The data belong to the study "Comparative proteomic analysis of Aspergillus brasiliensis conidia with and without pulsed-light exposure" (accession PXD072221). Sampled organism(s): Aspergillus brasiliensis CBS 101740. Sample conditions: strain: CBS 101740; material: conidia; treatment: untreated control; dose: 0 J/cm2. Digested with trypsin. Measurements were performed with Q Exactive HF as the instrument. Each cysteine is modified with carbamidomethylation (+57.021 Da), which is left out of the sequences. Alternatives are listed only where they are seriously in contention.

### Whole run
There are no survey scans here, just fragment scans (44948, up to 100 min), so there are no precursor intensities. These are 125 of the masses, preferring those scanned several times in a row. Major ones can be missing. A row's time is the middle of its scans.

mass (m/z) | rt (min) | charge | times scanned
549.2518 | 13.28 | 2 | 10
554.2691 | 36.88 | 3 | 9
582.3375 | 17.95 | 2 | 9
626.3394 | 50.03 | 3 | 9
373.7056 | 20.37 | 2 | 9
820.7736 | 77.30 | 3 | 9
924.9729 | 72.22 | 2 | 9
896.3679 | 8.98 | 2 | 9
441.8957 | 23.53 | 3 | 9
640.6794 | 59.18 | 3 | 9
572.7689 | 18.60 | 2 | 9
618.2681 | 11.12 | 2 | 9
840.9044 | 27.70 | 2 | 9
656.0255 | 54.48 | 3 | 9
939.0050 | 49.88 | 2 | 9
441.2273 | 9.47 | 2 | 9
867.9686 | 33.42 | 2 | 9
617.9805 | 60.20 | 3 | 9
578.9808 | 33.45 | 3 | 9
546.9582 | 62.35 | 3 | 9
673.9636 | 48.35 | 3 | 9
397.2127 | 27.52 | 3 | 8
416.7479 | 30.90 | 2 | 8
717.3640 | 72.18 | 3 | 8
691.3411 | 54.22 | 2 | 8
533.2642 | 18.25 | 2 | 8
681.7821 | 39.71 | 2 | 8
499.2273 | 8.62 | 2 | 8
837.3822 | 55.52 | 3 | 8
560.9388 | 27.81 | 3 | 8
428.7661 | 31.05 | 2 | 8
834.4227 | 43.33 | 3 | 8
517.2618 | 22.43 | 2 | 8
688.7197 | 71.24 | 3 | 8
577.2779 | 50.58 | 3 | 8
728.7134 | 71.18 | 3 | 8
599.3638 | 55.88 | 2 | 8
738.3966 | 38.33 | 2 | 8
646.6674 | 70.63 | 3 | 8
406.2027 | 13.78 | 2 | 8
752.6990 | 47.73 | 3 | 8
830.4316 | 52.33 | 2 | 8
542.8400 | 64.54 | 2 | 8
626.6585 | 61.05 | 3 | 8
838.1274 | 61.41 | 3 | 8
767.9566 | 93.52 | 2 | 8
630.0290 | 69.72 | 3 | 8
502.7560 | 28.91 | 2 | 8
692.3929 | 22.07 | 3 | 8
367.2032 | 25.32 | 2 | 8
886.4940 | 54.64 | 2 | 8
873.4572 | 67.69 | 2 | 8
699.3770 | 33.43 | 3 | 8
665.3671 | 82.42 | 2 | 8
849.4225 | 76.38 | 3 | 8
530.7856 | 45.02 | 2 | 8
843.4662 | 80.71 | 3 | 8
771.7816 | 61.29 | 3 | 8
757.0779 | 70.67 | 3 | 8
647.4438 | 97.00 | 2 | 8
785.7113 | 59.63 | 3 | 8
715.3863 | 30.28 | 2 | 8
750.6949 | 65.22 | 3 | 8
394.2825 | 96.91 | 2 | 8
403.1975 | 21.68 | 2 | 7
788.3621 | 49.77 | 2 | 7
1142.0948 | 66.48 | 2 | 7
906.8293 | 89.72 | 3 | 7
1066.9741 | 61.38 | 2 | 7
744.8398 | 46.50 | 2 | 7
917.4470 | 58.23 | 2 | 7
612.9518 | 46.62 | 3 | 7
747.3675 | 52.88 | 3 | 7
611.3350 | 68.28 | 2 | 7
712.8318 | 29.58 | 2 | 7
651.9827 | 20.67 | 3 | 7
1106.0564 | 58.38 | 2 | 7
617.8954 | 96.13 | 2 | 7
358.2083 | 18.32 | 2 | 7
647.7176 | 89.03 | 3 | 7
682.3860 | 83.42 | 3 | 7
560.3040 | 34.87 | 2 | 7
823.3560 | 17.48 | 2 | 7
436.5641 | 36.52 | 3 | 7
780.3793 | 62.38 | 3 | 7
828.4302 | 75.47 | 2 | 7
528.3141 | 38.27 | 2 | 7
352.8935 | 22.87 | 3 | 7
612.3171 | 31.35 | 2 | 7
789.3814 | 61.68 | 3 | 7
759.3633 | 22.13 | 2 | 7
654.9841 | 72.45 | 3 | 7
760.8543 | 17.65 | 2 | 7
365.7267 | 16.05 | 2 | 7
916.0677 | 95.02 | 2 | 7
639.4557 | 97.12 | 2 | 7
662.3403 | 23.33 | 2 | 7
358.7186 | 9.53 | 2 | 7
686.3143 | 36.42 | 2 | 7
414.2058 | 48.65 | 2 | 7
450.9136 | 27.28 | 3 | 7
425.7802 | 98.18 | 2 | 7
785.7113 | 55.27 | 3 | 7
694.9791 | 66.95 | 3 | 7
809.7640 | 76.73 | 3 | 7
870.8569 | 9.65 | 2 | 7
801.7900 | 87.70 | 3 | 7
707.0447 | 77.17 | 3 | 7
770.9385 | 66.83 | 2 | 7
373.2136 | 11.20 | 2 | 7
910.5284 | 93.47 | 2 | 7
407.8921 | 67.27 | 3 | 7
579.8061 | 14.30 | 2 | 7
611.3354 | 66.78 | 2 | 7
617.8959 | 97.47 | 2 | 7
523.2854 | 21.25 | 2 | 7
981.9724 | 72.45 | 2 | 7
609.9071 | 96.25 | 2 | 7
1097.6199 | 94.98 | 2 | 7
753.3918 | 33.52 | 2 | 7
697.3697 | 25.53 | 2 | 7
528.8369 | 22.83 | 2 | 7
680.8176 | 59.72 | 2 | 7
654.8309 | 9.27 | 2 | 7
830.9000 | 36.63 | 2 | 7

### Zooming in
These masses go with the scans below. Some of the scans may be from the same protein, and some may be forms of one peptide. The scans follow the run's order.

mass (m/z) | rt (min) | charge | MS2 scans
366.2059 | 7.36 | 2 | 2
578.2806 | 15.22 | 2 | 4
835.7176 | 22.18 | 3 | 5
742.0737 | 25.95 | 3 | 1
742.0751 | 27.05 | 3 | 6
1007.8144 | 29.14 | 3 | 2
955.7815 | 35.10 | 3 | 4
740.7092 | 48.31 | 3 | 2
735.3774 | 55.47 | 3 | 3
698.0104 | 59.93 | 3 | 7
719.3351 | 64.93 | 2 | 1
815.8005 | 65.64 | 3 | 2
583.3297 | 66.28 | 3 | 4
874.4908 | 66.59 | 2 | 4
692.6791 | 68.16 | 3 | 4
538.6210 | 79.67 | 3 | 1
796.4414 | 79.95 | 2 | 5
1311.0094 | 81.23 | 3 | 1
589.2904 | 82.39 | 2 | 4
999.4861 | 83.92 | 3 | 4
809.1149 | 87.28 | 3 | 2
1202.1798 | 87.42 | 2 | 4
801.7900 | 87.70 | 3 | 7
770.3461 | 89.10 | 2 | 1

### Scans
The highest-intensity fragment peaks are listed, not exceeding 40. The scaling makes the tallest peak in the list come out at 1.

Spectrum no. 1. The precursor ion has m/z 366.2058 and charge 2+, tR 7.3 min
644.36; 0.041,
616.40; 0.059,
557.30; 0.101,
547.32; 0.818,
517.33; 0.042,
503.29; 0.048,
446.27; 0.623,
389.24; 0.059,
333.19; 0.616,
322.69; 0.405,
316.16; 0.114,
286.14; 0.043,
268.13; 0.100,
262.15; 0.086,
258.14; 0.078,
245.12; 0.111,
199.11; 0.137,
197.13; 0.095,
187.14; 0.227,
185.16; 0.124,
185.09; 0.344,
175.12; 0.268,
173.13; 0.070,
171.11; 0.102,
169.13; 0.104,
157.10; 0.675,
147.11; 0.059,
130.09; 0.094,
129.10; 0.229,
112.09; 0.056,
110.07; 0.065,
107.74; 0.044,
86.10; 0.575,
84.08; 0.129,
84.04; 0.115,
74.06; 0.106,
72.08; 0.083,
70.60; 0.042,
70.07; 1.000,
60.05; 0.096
Sequence: SPTIASR - almost certain
Assignments: a1 60.05 | imm P 70.07 | imm T 74.06 | imm L/I 86.10 | imm R-NH3 112.09 | a2 157.10 | int. PT-CO 171.11 | y1 175.12 | b2 185.09 | int. PT 199.11 | y2-NH3 245.12 | a3 258.14 | y2 262.15 | b3-H2O 268.13 | b3 286.14 | y3-NH3 316.16 | y6 2+ 322.69 | y3 333.19 | y4 446.27 | y5 547.32

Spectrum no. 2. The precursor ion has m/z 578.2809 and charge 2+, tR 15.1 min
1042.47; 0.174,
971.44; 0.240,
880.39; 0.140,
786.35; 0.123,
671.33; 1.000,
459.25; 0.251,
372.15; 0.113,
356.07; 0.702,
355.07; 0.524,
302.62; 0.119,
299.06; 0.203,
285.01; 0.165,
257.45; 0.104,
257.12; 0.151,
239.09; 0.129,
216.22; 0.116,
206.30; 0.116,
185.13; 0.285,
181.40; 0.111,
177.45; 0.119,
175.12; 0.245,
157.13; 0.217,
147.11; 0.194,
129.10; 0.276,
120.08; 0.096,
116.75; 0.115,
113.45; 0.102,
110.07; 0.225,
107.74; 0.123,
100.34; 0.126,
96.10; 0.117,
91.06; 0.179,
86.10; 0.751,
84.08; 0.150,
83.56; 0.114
Sequence: LAGQDPDFHR - about even / IAGQDPDFHR - about even
Assignments (top candidate): imm L/I 86.10 | imm H 110.07 | imm F 120.08 | a2 157.13 | y1 175.12 | b2 185.13 | int. AGQ 257.12 | int. AGQD 372.15 | y3 459.25 | y5 671.33 | y6 786.35 | y8 971.44 | y9 1042.47

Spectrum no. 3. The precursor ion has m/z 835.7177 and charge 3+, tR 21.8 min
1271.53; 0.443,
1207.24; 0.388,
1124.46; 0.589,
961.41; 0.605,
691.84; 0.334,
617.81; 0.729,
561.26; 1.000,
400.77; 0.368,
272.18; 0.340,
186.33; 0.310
Sequence: FREHHSQAQLFYNSMSEHEK - about even
Assignments: b9 2+ 561.26 | b10 2+ 617.81 | y8 961.41 | y9 1124.46 | y10 1271.53

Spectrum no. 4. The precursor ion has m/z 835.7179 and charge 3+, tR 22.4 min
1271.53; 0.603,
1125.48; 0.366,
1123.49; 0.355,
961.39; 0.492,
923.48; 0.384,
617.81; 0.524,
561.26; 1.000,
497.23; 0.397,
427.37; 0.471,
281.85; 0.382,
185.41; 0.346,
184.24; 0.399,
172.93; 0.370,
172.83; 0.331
Sequence: FREHHSQAQLFYNSMSEHEK - about even
Assignments: b8 2+ 497.23 | b9 2+ 561.26 | b10 2+ 617.81 | y10 1271.53

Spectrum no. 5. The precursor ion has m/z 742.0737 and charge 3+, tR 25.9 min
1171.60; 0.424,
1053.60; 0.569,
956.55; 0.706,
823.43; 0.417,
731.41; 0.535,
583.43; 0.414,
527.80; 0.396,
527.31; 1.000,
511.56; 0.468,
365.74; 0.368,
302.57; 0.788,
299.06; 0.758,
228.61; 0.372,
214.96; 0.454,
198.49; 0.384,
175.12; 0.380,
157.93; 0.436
Sequence: KTIHVSQTEFPPKSPTIASR - highly likely
Assignments: y1 175.12 | y10 2+ 527.31 | y7 731.41 | y15 2+ 823.43 | y9 956.55 | y10 1053.60 | b10 1171.60

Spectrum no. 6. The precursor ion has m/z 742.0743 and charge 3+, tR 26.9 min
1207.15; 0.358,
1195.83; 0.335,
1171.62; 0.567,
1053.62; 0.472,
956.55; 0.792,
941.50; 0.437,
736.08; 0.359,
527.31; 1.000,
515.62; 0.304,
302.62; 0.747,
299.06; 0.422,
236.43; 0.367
Same precursor as scan 5. Shared peaks include that scan's b10, y9, y10 and y10 2+.
Sequence: KTIHVSQTEFPPKSPTIASR - about even
Assignments: y10 2+ 527.31 | precursor-H2O 3+ 736.08 | y17 2+ 941.50 | y9 956.55 | y10 1053.62 | b10 1171.62

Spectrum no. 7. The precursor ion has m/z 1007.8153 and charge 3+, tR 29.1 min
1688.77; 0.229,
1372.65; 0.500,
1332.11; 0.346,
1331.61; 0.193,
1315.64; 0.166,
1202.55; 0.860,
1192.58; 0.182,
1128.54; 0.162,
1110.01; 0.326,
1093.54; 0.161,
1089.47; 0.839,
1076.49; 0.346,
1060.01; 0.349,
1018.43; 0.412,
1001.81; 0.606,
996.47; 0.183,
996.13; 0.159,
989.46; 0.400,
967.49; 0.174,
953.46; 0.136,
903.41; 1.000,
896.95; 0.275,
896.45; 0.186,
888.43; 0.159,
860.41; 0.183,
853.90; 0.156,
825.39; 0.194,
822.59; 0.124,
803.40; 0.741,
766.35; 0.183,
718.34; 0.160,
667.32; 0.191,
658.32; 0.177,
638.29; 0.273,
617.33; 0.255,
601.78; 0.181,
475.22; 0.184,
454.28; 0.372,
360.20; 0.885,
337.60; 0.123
Sequence: RSPIYADGESKETSQGIIADHQYDGQR - almost certain
Assignments: y3 360.20 | b4 454.28 | y4 475.22 | y10 2+ 601.78 | b5 617.33 | y5 638.29 | y11 2+ 658.32 | b12 2+ 667.32 | y6 766.35 | b7 803.40 | b15 2+ 825.39 | b16 2+ 853.90 | b8 860.41 | y7 903.41 | b9 989.46 | precursor-H2O 3+ 1001.81 | y8 1018.43 | b20 2+ 1060.01 | b10 1076.49 | y9 1089.47 | y20 2+ 1110.01 | b21 2+ 1128.54 | b22 2+ 1192.58 | y10 1202.55 | y11 1315.64 | b24 2+ 1331.61 | y24-H2O 2+ 1332.11 | y12 1372.65 | y15 1688.77

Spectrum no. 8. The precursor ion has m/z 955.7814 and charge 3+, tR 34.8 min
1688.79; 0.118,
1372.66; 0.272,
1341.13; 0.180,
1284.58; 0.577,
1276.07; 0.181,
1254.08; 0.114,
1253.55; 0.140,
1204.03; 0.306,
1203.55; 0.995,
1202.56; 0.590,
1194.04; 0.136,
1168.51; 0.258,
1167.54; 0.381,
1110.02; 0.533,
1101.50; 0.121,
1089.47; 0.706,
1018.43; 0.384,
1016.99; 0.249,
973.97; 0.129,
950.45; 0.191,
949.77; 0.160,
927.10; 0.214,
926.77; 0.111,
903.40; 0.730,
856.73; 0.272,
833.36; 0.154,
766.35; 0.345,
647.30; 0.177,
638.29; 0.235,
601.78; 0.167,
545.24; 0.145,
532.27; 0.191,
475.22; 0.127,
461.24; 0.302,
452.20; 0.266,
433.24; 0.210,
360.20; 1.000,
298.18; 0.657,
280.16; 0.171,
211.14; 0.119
Against scan 7, this peptide measures about 156.10 Da lighter. The peaks in common include scan 7's y7, y8, y9, y10, y10 2+, y12, y15 and y20 2+. Moved by the same mass: that scan's b4 to 298.18 (b3 here), b5 to 461.24 (b4 here), b7 to 647.30 (b6 here), b9 to 833.36 (b8 here).
Sequence: SPIYADGESKETSQGIIADHQYDGQR - almost certain
Assignments: int. PI 211.14 | b3-H2O 280.16 | b3 298.18 | y3 360.20 | a4 433.24 | y7 2+ 452.20 | b4 461.24 | y4 475.22 | b5 532.27 | y9 2+ 545.24 | y10 2+ 601.78 | y5 638.29 | b6 647.30 | y6 766.35 | b8 833.36 | y23 3+ 856.73 | y7 903.40 | y25 3+ 926.77 | y25 3+ isotope 927.10 | precursor-H2O 3+ 949.77 | y18 2+ 1016.99 | y8 1018.43 | y9 1089.47 | y20-NH3 2+ 1101.50 | y20 2+ 1110.02 | y21 2+ 1167.54 | y22-H2O 2+ 1194.04 | y10 1202.56 | y23-NH3 2+ 1276.07 | y23 2+ 1284.58 | y24 2+ 1341.13 | y12 1372.66 | y15 1688.79

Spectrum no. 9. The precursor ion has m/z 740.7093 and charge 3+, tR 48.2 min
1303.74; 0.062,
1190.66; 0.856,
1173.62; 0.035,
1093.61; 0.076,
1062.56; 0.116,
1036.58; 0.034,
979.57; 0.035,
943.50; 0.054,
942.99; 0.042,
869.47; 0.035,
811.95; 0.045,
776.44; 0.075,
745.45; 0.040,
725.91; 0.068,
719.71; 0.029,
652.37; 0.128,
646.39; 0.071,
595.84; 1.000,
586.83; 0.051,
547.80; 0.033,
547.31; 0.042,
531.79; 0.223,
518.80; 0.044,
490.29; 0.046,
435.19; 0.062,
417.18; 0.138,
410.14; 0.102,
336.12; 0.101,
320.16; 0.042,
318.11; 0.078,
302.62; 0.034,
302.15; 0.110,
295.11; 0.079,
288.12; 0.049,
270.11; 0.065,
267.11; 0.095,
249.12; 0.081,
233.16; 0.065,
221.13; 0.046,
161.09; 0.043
Sequence: STM[+15.9949]FDATFIPGGPHVETLRK - almost certain
Assignments: a2 161.09 | int. TF-CO 221.13 | int. TF 249.12 | int. M[+15.9949]F-CO 267.11 | int. DAT-H2O 270.11 | int. DAT 288.12 | int. M[+15.9949]F 295.11 | int. ATF-H2O 302.15 | b3-H2O 318.11 | int. ATF 320.16 | b3 336.12 | int. M[+15.9949]FD 410.14 | int. FDAT 435.19 | y8 2+ 490.29 | y9 2+ 518.80 | y10 2+ 547.31 | y11-H2O 2+ 586.83 | y11 2+ 595.84 | y5 646.39 | y12 2+ 652.37 | y13 2+ 725.91 | y6 745.45 | y14 2+ 776.44 | y15 2+ 811.95 | y16 2+ 869.47 | y17 2+ 942.99 | y17 2+ isotope 943.50 | y8 979.57 | y9 1036.58 | y10 1093.61 | y11-NH3 1173.62 | y11 1190.66 | y12 1303.74

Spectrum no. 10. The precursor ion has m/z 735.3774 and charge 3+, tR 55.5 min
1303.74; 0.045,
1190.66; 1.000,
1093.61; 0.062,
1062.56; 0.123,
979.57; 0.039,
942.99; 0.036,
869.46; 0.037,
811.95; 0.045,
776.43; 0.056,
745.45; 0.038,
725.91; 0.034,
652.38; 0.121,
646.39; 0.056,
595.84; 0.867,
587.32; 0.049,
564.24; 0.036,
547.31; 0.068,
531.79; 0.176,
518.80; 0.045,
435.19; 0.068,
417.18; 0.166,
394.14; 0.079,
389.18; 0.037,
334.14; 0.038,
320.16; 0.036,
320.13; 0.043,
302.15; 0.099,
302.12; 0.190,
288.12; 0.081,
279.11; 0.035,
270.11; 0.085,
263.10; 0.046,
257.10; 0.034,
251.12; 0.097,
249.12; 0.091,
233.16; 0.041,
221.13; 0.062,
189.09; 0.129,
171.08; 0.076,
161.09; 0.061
Relative to scan 9, the neutral mass is about 16.00 Da lighter. Shared peaks include that scan's y11 2+, y12, y12 2+, y13 2+, y14 2+, y15 2+, y16 2+ and y17 2+. Moved by the same mass: scan 9's b3 to 320.13.
Sequence: STMFDATFIPGGPHVETLRK - almost certain
Assignments: a2 161.09 | b2-H2O 171.08 | b2 189.09 | int. TF-CO 221.13 | int. TF 249.12 | int. MF-CO 251.12 | int. FD 263.10 | int. DAT-H2O 270.11 | int. MF 279.11 | int. DAT 288.12 | b3-H2O 302.12 | b3 320.13 | int. FDA 334.14 | int. MFD 394.14 | int. FDAT 435.19 | y9 2+ 518.80 | y10 2+ 547.31 | y11-NH3 2+ 587.32 | y11 2+ 595.84 | y5 646.39 | y12 2+ 652.38 | y13 2+ 725.91 | y6 745.45 | y14 2+ 776.43 | y15 2+ 811.95 | y16 2+ 869.46 | y17 2+ 942.99 | y8 979.57 | y10 1093.61 | y11 1190.66 | y12 1303.74

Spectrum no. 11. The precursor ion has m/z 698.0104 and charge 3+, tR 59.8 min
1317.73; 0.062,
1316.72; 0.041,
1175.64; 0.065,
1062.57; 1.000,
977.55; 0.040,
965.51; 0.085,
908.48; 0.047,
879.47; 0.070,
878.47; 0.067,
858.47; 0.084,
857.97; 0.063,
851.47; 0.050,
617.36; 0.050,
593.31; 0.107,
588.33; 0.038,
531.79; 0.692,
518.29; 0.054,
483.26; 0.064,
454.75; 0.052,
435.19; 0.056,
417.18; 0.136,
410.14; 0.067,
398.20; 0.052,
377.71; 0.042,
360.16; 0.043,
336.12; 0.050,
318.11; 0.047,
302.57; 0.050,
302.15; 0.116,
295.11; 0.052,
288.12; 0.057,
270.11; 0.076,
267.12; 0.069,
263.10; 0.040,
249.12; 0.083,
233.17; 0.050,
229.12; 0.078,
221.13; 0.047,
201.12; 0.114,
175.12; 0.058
Relative to scan 9, this peptide measures about 128.10 Da lighter. Recurring here: that scan's b3. Moved by the same mass, divided by the ion's charge: scan 9's y5 to 518.29 (y4 here), y6 to 617.36 (y5 here), y8 to 851.47 (y7 here), y9 2+ to 454.75 (y8 2+ here), y10 to 965.51 (y9 here).
Sequence: STM[+15.9949]FDATFIPGGPHVETLR - almost certain
Assignments: y1 175.12 | int. VE-CO 201.12 | int. TF-CO 221.13 | int. VE 229.12 | int. TF 249.12 | int. FD 263.10 | int. M[+15.9949]F-CO 267.12 | int. DAT-H2O 270.11 | int. DAT 288.12 | int. M[+15.9949]F 295.11 | b3-H2O 318.11 | b3 336.12 | y6 2+ 377.71 | int. M[+15.9949]FD 410.14 | int. FDAT 435.19 | y8 2+ 454.75 | y9 2+ 483.26 | y4 518.29 | y10 2+ 531.79 | y11 2+ 588.33 | y5 617.36 | y7 851.47 | y9 965.51 | y10 1062.57 | y11 1175.64

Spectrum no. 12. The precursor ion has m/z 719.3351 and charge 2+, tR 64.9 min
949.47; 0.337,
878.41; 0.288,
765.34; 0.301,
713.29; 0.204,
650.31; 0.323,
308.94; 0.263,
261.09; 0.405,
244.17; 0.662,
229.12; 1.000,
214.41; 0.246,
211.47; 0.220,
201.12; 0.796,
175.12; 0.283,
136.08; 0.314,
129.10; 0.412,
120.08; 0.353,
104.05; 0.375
Sequence: DLMEAIDN[+0.9840]GAYPK - highly likely
Assignments: imm M 104.05 | y1-H2O 129.10 | imm Y 136.08 | a2 201.12 | b2 229.12 | y2 244.17 | int. ME 261.09 | y6 650.31 | y7 765.34 | y8 878.41 | y9 949.47

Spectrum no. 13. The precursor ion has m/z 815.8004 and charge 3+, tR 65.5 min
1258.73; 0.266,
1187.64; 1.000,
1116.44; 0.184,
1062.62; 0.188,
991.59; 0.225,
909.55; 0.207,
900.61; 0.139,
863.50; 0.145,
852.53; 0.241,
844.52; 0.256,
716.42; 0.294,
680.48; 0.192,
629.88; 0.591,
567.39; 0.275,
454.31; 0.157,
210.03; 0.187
Sequence: RIAIIIGDGYDPVAFKGIQTAVK - highly likely
Assignments: b4 454.31 | b5 567.39 | y12 2+ 629.88 | b6 680.48 | y7 716.42 | y8 844.52 | b8 852.53 | b9 909.55 | y9 991.59 | y10 1062.62 | b11 1187.64 | y12 1258.73

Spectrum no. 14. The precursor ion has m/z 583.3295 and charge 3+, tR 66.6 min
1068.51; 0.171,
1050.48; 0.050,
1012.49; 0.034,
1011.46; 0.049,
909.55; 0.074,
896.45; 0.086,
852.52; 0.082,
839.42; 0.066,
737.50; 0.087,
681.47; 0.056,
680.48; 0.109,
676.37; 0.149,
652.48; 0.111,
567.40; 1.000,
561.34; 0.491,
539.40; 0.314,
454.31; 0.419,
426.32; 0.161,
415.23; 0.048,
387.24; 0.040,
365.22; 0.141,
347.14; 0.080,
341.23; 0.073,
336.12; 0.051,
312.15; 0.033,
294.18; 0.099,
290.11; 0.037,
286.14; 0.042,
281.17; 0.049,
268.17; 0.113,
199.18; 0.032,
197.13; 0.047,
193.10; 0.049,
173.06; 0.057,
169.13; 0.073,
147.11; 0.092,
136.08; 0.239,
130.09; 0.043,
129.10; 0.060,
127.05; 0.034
Against scan 13, the neutral mass is about 697.41 Da lighter. Shared peaks include that scan's b4, b5, b6, b8 and b9. Moved by the same mass, divided by the ion's charge: scan 13's y9 to 294.18 (y2 here), y12 2+ to 281.17 (y5 2+ here).
Sequence: RIAIIIGDGYDPVAFK - almost certain
Assignments: y1-H2O 129.10 | y1-NH3 130.09 | imm Y 136.08 | y1 147.11 | int. PV-CO 169.13 | int. GD 173.06 | int. PV 197.13 | int. PVA 268.17 | y5 2+ 281.17 | int. IGD 286.14 | y2 294.18 | int. DPV 312.15 | int. DGY 336.12 | b3 341.23 | y3 365.22 | int. PVAF 415.23 | a4 426.32 | b4 454.31 | a5 539.40 | y5 561.34 | b5 567.40 | a6 652.48 | y6 676.37 | b6 680.48 | b7 737.50 | y7 839.42 | b8 852.52 | y8 896.45 | b9 909.55 | y9 1011.46 | y10-H2O 1050.48 | y10 1068.51

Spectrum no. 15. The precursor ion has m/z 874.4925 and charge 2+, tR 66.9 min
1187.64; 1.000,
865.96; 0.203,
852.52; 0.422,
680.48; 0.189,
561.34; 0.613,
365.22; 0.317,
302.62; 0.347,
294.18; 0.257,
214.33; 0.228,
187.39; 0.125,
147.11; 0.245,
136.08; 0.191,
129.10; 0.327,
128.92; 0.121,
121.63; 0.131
Same neutral mass as scan 14, at another charge and at about the same time. The peaks in common include that scan's b6, b8, y1, y2, y3 and y5.
Sequence: RIAIIIGDGYDPVAFK - highly likely
Assignments: y1-H2O 129.10 | imm Y 136.08 | y1 147.11 | y2 294.18 | y3 365.22 | y5 561.34 | b6 680.48 | b8 852.52 | b11 1187.64

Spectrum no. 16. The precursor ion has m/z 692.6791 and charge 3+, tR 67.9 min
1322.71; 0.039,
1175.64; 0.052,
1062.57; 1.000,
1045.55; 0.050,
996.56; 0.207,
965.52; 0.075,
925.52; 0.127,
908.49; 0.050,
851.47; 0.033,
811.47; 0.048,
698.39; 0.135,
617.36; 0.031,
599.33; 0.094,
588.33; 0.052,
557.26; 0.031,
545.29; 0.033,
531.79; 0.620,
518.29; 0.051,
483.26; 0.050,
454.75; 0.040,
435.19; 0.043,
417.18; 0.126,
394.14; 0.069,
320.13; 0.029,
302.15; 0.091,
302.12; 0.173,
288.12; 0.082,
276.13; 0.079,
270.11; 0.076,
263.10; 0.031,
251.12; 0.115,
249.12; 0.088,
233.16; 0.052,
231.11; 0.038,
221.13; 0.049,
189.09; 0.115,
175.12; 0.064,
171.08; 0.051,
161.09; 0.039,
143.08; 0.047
Against scan 11, the neutral mass is about 15.99 Da lighter. Shared peaks include that scan's y7, y8 2+, y9, y9 2+, y10, y10 2+, y11 and y11 2+. Moved by the same mass: scan 11's b3 to 320.13.
Sequence: STMFDATFIPGGPHVETLR - almost certain
Assignments: a2 161.09 | b2-H2O 171.08 | y1 175.12 | b2 189.09 | int. TF-CO 221.13 | int. TF-H2O 231.11 | int. TF 249.12 | int. FD 263.10 | int. DAT-H2O 270.11 | int. DAT 288.12 | b3-H2O 302.12 | b3 320.13 | int. MFD 394.14 | int. FDAT 435.19 | y8 2+ 454.75 | y9 2+ 483.26 | y4 518.29 | y10 2+ 531.79 | y11 2+ 588.33 | y5 617.36 | y7 851.47 | y8 908.49 | y9 965.52 | y10-NH3 1045.55 | y10 1062.57 | y11 1175.64 | y12 1322.71
Another precursor seems to contribute: AGFIANLVSSLHR, 2+, precursor 692.89. Ions: b3 276.13 | y6 698.39 | y7 811.47 | y8 925.52 | y9 996.56

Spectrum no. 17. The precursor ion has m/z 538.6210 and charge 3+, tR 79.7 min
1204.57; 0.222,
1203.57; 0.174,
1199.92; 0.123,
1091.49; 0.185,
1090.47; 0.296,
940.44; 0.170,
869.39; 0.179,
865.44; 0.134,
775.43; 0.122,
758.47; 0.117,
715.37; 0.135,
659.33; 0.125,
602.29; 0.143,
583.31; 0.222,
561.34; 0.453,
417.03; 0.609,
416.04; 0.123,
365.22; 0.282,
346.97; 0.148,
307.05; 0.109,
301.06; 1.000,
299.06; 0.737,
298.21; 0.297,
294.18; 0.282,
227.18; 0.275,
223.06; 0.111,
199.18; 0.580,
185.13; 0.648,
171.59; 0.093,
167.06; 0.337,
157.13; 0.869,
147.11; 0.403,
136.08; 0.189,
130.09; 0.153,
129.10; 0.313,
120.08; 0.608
Relative to scan 14, this peptide measures about 134.13 Da lighter. The peaks in common include scan 14's y1, y2, y3 and y5. Moved by the same mass: that scan's b9 to 775.43 (b8 here).
Sequence: IAIIIGDGYDPVAFK, carrying a sodium ion in place of a proton (+21.982 Da) at an undetermined site - highly likely
Assignments: imm F 120.08 | y1-H2O 129.10 | y1-NH3 130.09 | imm Y 136.08 | y1 147.11 | a2 157.13 | b2 185.13 | int. II-CO 199.18 | int. II 227.18 | y2 294.18 | b3 298.21 | y3 365.22 | y5 561.34 | y11 2+ 602.29 | y13 2+ 715.37 | b8 775.43 | y10 1090.47 | y11 1203.57 | y11 isotope 1204.57

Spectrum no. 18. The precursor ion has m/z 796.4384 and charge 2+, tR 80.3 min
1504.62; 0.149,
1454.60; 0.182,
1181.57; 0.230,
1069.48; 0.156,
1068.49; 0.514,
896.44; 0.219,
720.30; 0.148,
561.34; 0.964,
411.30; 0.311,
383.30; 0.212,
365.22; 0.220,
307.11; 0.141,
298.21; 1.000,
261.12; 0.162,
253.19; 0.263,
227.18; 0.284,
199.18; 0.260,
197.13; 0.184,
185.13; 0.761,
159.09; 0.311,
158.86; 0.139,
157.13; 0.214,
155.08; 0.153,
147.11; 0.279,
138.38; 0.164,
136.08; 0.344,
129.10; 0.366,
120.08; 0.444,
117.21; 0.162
Against scan 17, this peptide measures about 21.98 Da lighter. Shared peaks include scan 17's b2, b3, y1, y3 and y5. Shifted by that mass: scan 17's y10 to 1068.49, y11 to 1181.57.
Sequence: IAIIIGDGYDPVAFK - almost certain
Assignments: imm F 120.08 | y1-H2O 129.10 | imm Y 136.08 | y1 147.11 | a2 157.13 | b2 185.13 | int. PV 197.13 | int. II-CO 199.18 | int. II 227.18 | b3 298.21 | y3 365.22 | a4 383.30 | b4 411.30 | y5 561.34 | y10 1068.49 | y11 1181.57

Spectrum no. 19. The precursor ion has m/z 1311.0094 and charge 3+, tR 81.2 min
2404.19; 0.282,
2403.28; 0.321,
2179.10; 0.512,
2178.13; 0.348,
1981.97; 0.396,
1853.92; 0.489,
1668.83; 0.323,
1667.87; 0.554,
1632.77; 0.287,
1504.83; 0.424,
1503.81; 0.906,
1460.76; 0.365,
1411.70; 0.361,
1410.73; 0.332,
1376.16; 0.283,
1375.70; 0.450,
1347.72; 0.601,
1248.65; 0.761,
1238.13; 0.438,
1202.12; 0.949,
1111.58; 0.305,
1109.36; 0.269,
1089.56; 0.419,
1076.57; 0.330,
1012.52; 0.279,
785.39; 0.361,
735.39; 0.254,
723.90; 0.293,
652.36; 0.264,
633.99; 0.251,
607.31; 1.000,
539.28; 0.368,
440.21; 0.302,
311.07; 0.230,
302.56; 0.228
Sequence: EALGSVLDVQVATSSAPQPVEWYGVVTAGGVQKPESFK - highly likely
Assignments: b5-H2O 440.21 | b6-H2O 539.28 | y5 607.31 | b7-H2O 652.36 | y14 2+ 723.90 | y6 735.39 | b8 785.39 | b10 1012.52 | y10 1076.57 | y20 2+ 1089.56 | b11 1111.58 | y22 2+ 1202.12 | y12 1248.65 | y13 1347.72 | y27 2+ 1410.73 | y15 1503.81 | y18 1981.97 | y20 2178.13

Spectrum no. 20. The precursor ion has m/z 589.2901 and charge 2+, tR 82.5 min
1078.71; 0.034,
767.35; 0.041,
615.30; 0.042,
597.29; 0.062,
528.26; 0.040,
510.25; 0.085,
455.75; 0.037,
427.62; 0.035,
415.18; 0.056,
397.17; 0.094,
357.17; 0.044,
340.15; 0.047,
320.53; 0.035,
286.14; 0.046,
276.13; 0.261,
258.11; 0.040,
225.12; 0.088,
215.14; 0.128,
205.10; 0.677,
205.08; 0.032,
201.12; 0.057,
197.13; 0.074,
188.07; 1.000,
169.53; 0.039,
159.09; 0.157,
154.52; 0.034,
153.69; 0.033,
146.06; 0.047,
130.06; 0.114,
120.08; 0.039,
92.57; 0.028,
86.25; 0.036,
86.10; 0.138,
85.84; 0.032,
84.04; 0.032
Sequence: ELDGLSSTVAW - almost certain
Assignments: imm E-H2O 84.04 | imm L/I 86.10 | imm W 159.09 | int. LS 201.12 | y1 205.10 | a2 215.14 | b2-H2O 225.12 | y2 276.13 | int. LDG 286.14 | b3-H2O 340.15 | b4-H2O 397.17 | b4 415.18 | b5-H2O 510.25 | b5 528.26 | b6-H2O 597.29 | b6 615.30

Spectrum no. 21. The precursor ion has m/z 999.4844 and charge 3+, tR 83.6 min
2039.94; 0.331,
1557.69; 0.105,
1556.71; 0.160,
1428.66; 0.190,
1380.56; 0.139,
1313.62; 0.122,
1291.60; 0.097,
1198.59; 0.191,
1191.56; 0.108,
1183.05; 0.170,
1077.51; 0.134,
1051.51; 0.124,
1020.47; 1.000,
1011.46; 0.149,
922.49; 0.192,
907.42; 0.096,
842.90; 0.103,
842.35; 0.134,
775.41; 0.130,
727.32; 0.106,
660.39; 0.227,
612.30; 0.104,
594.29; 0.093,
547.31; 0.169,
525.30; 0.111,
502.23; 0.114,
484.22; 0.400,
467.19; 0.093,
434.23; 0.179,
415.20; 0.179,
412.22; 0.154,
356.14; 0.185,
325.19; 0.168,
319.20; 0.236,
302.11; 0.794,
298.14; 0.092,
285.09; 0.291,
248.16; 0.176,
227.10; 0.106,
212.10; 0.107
Sequence: WDLSIQTIPEEKQDDFEFDILDATK - almost certain
Assignments: int. PE 227.10 | y2 248.16 | b2 302.11 | y3 319.20 | int. PEE 356.14 | b3 415.20 | y4 434.23 | b4-H2O 484.22 | b4 502.23 | y5 547.31 | int. PEEKQ 612.30 | y6 660.39 | int. PEEKQD 727.32 | y7 775.41 | y14 2+ 842.90 | y15 2+ 907.42 | y8 922.49 | y17-H2O 2+ 1011.46 | y17 2+ 1020.47 | y9 1051.51 | y20-NH3 2+ 1183.05 | y20 2+ 1191.56 | y10 1198.59 | y11 1313.62 | y12 1428.66 | y13 1556.71 | y17 2039.94

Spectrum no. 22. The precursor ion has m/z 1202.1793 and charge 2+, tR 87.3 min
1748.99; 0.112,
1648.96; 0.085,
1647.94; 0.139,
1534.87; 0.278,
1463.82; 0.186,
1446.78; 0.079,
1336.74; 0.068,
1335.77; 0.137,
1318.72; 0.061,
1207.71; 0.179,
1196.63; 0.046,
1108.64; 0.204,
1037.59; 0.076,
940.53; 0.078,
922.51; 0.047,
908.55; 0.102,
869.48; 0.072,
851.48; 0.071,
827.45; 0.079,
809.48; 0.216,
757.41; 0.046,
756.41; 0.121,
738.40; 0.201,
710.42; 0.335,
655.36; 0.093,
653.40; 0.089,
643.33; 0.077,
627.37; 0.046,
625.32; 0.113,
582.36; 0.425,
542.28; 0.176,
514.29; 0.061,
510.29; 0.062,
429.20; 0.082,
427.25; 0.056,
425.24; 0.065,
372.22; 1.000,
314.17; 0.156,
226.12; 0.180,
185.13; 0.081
Sequence: LAEIDLTLAQQVAEVVGAPIPQK - almost certain
Assignments: b2 185.13 | int. PQ 226.12 | b3 314.17 | y3 372.22 | b4 427.25 | int. AEID 429.20 | a5 514.29 | b5 542.28 | y5 582.36 | a6 627.37 | y6 653.40 | b6 655.36 | y7 710.42 | b7-H2O 738.40 | b7 756.41 | y8 809.48 | b8-H2O 851.48 | b8 869.48 | y9 908.55 | b9-H2O 922.51 | b9 940.53 | y10 1037.59 | y11 1108.64 | b11 1196.63 | y12 1207.71 | y13-NH3 1318.72 | y13 1335.77 | y14-NH3 1446.78 | y14 1463.82 | y15 1534.87 | y16 1647.94 | y17 1748.99

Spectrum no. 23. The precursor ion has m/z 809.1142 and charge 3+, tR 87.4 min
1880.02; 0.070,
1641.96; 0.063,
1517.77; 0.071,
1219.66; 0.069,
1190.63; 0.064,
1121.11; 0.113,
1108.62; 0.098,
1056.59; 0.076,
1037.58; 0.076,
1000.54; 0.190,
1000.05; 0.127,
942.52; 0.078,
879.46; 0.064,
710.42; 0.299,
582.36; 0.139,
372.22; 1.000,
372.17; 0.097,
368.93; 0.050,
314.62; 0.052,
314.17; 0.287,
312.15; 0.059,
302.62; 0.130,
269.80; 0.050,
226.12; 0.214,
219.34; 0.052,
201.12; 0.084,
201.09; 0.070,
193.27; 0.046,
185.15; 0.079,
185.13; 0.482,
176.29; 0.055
Sequence: LAEIDLTLAQQVAEVVGAPIPQK with a sodium ion in place of a proton (+21.982 Da) (unlocalised) - about even
Assignments: b2 185.13 | int. AE 201.09 | int. PQ 226.12 | b3 314.17 | y3 372.22 | y5 582.36 | y7 710.42 | y19 2+ 1000.05 | y20 2+ 1056.59 | y11 1108.62 | y21 2+ 1121.11 | b14 1517.77

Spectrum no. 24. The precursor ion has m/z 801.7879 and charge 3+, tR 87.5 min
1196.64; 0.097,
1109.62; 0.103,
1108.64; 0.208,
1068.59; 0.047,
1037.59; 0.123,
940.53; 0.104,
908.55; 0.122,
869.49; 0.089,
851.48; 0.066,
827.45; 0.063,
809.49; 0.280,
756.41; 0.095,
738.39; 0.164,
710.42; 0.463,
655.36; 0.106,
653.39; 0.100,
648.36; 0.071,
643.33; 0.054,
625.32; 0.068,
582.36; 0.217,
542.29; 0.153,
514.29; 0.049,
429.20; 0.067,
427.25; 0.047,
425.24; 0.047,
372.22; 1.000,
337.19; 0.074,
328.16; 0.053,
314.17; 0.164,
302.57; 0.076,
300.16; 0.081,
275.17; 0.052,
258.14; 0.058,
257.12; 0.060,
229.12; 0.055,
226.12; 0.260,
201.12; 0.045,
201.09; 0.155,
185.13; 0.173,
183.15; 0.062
Same neutral mass as scan 22, in a different charge state and at about the same time. Recurring here: scan 22's y3, y5, y6, y7, y8, y9, y10 and y11.
Sequence: LAEIDLTLAQQVAEVVGAPIPQK - almost certain
Assignments: b2 185.13 | int. AE 201.09 | int. ID-CO 201.12 | int. PQ 226.12 | int. ID 229.12 | int. QQ 257.12 | y2-NH3 258.14 | y2 275.17 | int. VAE 300.16 | b3 314.17 | int. AQQ 328.16 | y3 372.22 | b4 427.25 | int. AEID 429.20 | b5 542.29 | y5 582.36 | y6 653.39 | b6 655.36 | y7 710.42 | b7-H2O 738.39 | b7 756.41 | y8 809.49 | b8-H2O 851.48 | b8 869.49 | y9 908.55 | b9 940.53 | y10 1037.59 | b10 1068.59 | y11 1108.64 | b11 1196.64

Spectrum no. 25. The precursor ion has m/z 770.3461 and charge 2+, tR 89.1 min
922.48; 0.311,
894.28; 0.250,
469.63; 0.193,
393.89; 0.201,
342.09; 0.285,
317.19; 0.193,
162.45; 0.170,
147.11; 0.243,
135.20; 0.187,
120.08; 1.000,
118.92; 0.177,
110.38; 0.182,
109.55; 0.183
Sequence: [-17.0265]-QDDFEFDILDATK - highly likely
Assignments: imm F 120.08 | y1 147.11 | b3 342.09 | y8 922.48

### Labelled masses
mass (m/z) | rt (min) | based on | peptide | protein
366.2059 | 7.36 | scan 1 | SPTIASR | Catalase (A0A1L9UD77)
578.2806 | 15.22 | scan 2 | LAGQDPDFHR (I or L uncertain) | Catalase (A0A1L9UD77)
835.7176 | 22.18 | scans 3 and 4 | FREHHSQAQLFYNSMSEHEK (uncertain) | Catalase (A0A1L9UD77), if the peptide is right
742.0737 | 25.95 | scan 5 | KTIHVSQTEFPPKSPTIASR | Catalase (A0A1L9UD77)
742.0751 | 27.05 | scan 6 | KTIHVSQTEFPPKSPTIASR (uncertain) | Catalase (A0A1L9UD77), if the peptide is right
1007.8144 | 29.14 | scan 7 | RSPIYADGESKETSQGIIADHQYDGQR | Catalase (A0A1L9UD77)
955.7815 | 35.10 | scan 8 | SPIYADGESKETSQGIIADHQYDGQR | Catalase (A0A1L9UD77)
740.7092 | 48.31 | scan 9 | STM[+15.9949]FDATFIPGGPHVETLRK | Catalase (A0A1L9UD77)
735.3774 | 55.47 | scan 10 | STMFDATFIPGGPHVETLRK | Catalase (A0A1L9UD77)
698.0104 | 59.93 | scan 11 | STM[+15.9949]FDATFIPGGPHVETLR | Catalase (A0A1L9UD77)
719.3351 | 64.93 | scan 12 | DLMEAIDN[+0.9840]GAYPK | Catalase (A0A1L9UD77)
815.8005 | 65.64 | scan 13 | RIAIIIGDGYDPVAFKGIQTAVK | Catalase (A0A1L9UD77)
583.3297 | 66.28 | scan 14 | RIAIIIGDGYDPVAFK | Catalase (A0A1L9UD77)
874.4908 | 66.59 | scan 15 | RIAIIIGDGYDPVAFK | Catalase (A0A1L9UD77)
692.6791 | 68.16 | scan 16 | STMFDATFIPGGPHVETLR | Catalase (A0A1L9UD77)
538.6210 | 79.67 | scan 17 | IAIIIGDGYDPVAFK, carrying a sodium ion in place of a proton (+21.982 Da) at an undetermined site | Catalase (A0A1L9UD77)
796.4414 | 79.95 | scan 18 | IAIIIGDGYDPVAFK | Catalase (A0A1L9UD77)
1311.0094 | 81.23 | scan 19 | EALGSVLDVQVATSSAPQPVEWYGVVTAGGVQKPESFK | Catalase (A0A1L9UD77)
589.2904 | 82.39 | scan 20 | ELDGLSSTVAW | Catalase (A0A1L9UD77)
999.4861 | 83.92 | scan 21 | WDLSIQTIPEEKQDDFEFDILDATK | Catalase (A0A1L9UD77)
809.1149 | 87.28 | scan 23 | LAEIDLTLAQQVAEVVGAPIPQK and a sodium ion in place of a proton (+21.982 Da), position not fixed by the fragments (only a guess) | Catalase (A0A1L9UD77), if the peptide is right
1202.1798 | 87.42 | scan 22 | LAEIDLTLAQQVAEVVGAPIPQK | Catalase (A0A1L9UD77)
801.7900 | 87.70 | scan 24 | LAEIDLTLAQQVAEVVGAPIPQK | Catalase (A0A1L9UD77)
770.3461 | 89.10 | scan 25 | [-17.0265]-QDDFEFDILDATK | Catalase (A0A1L9UD77)

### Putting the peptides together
- Scans 1, 2, 5, 7, 8, 9, 10, 11, 12, 13, 14, 15, 16, 17, 18, 19, 20, 21, 22, 24 and 25: 16 peptides of Catalase (ASPBRDRAFT_130627, A0A1L9UD77). These scans cover residues 275-284, 286-323, 510-532, 541-583, 596-642, 672-709 and 738-748 of its 748 residues. Scans 3, 4, 6 and 23 may belong here too.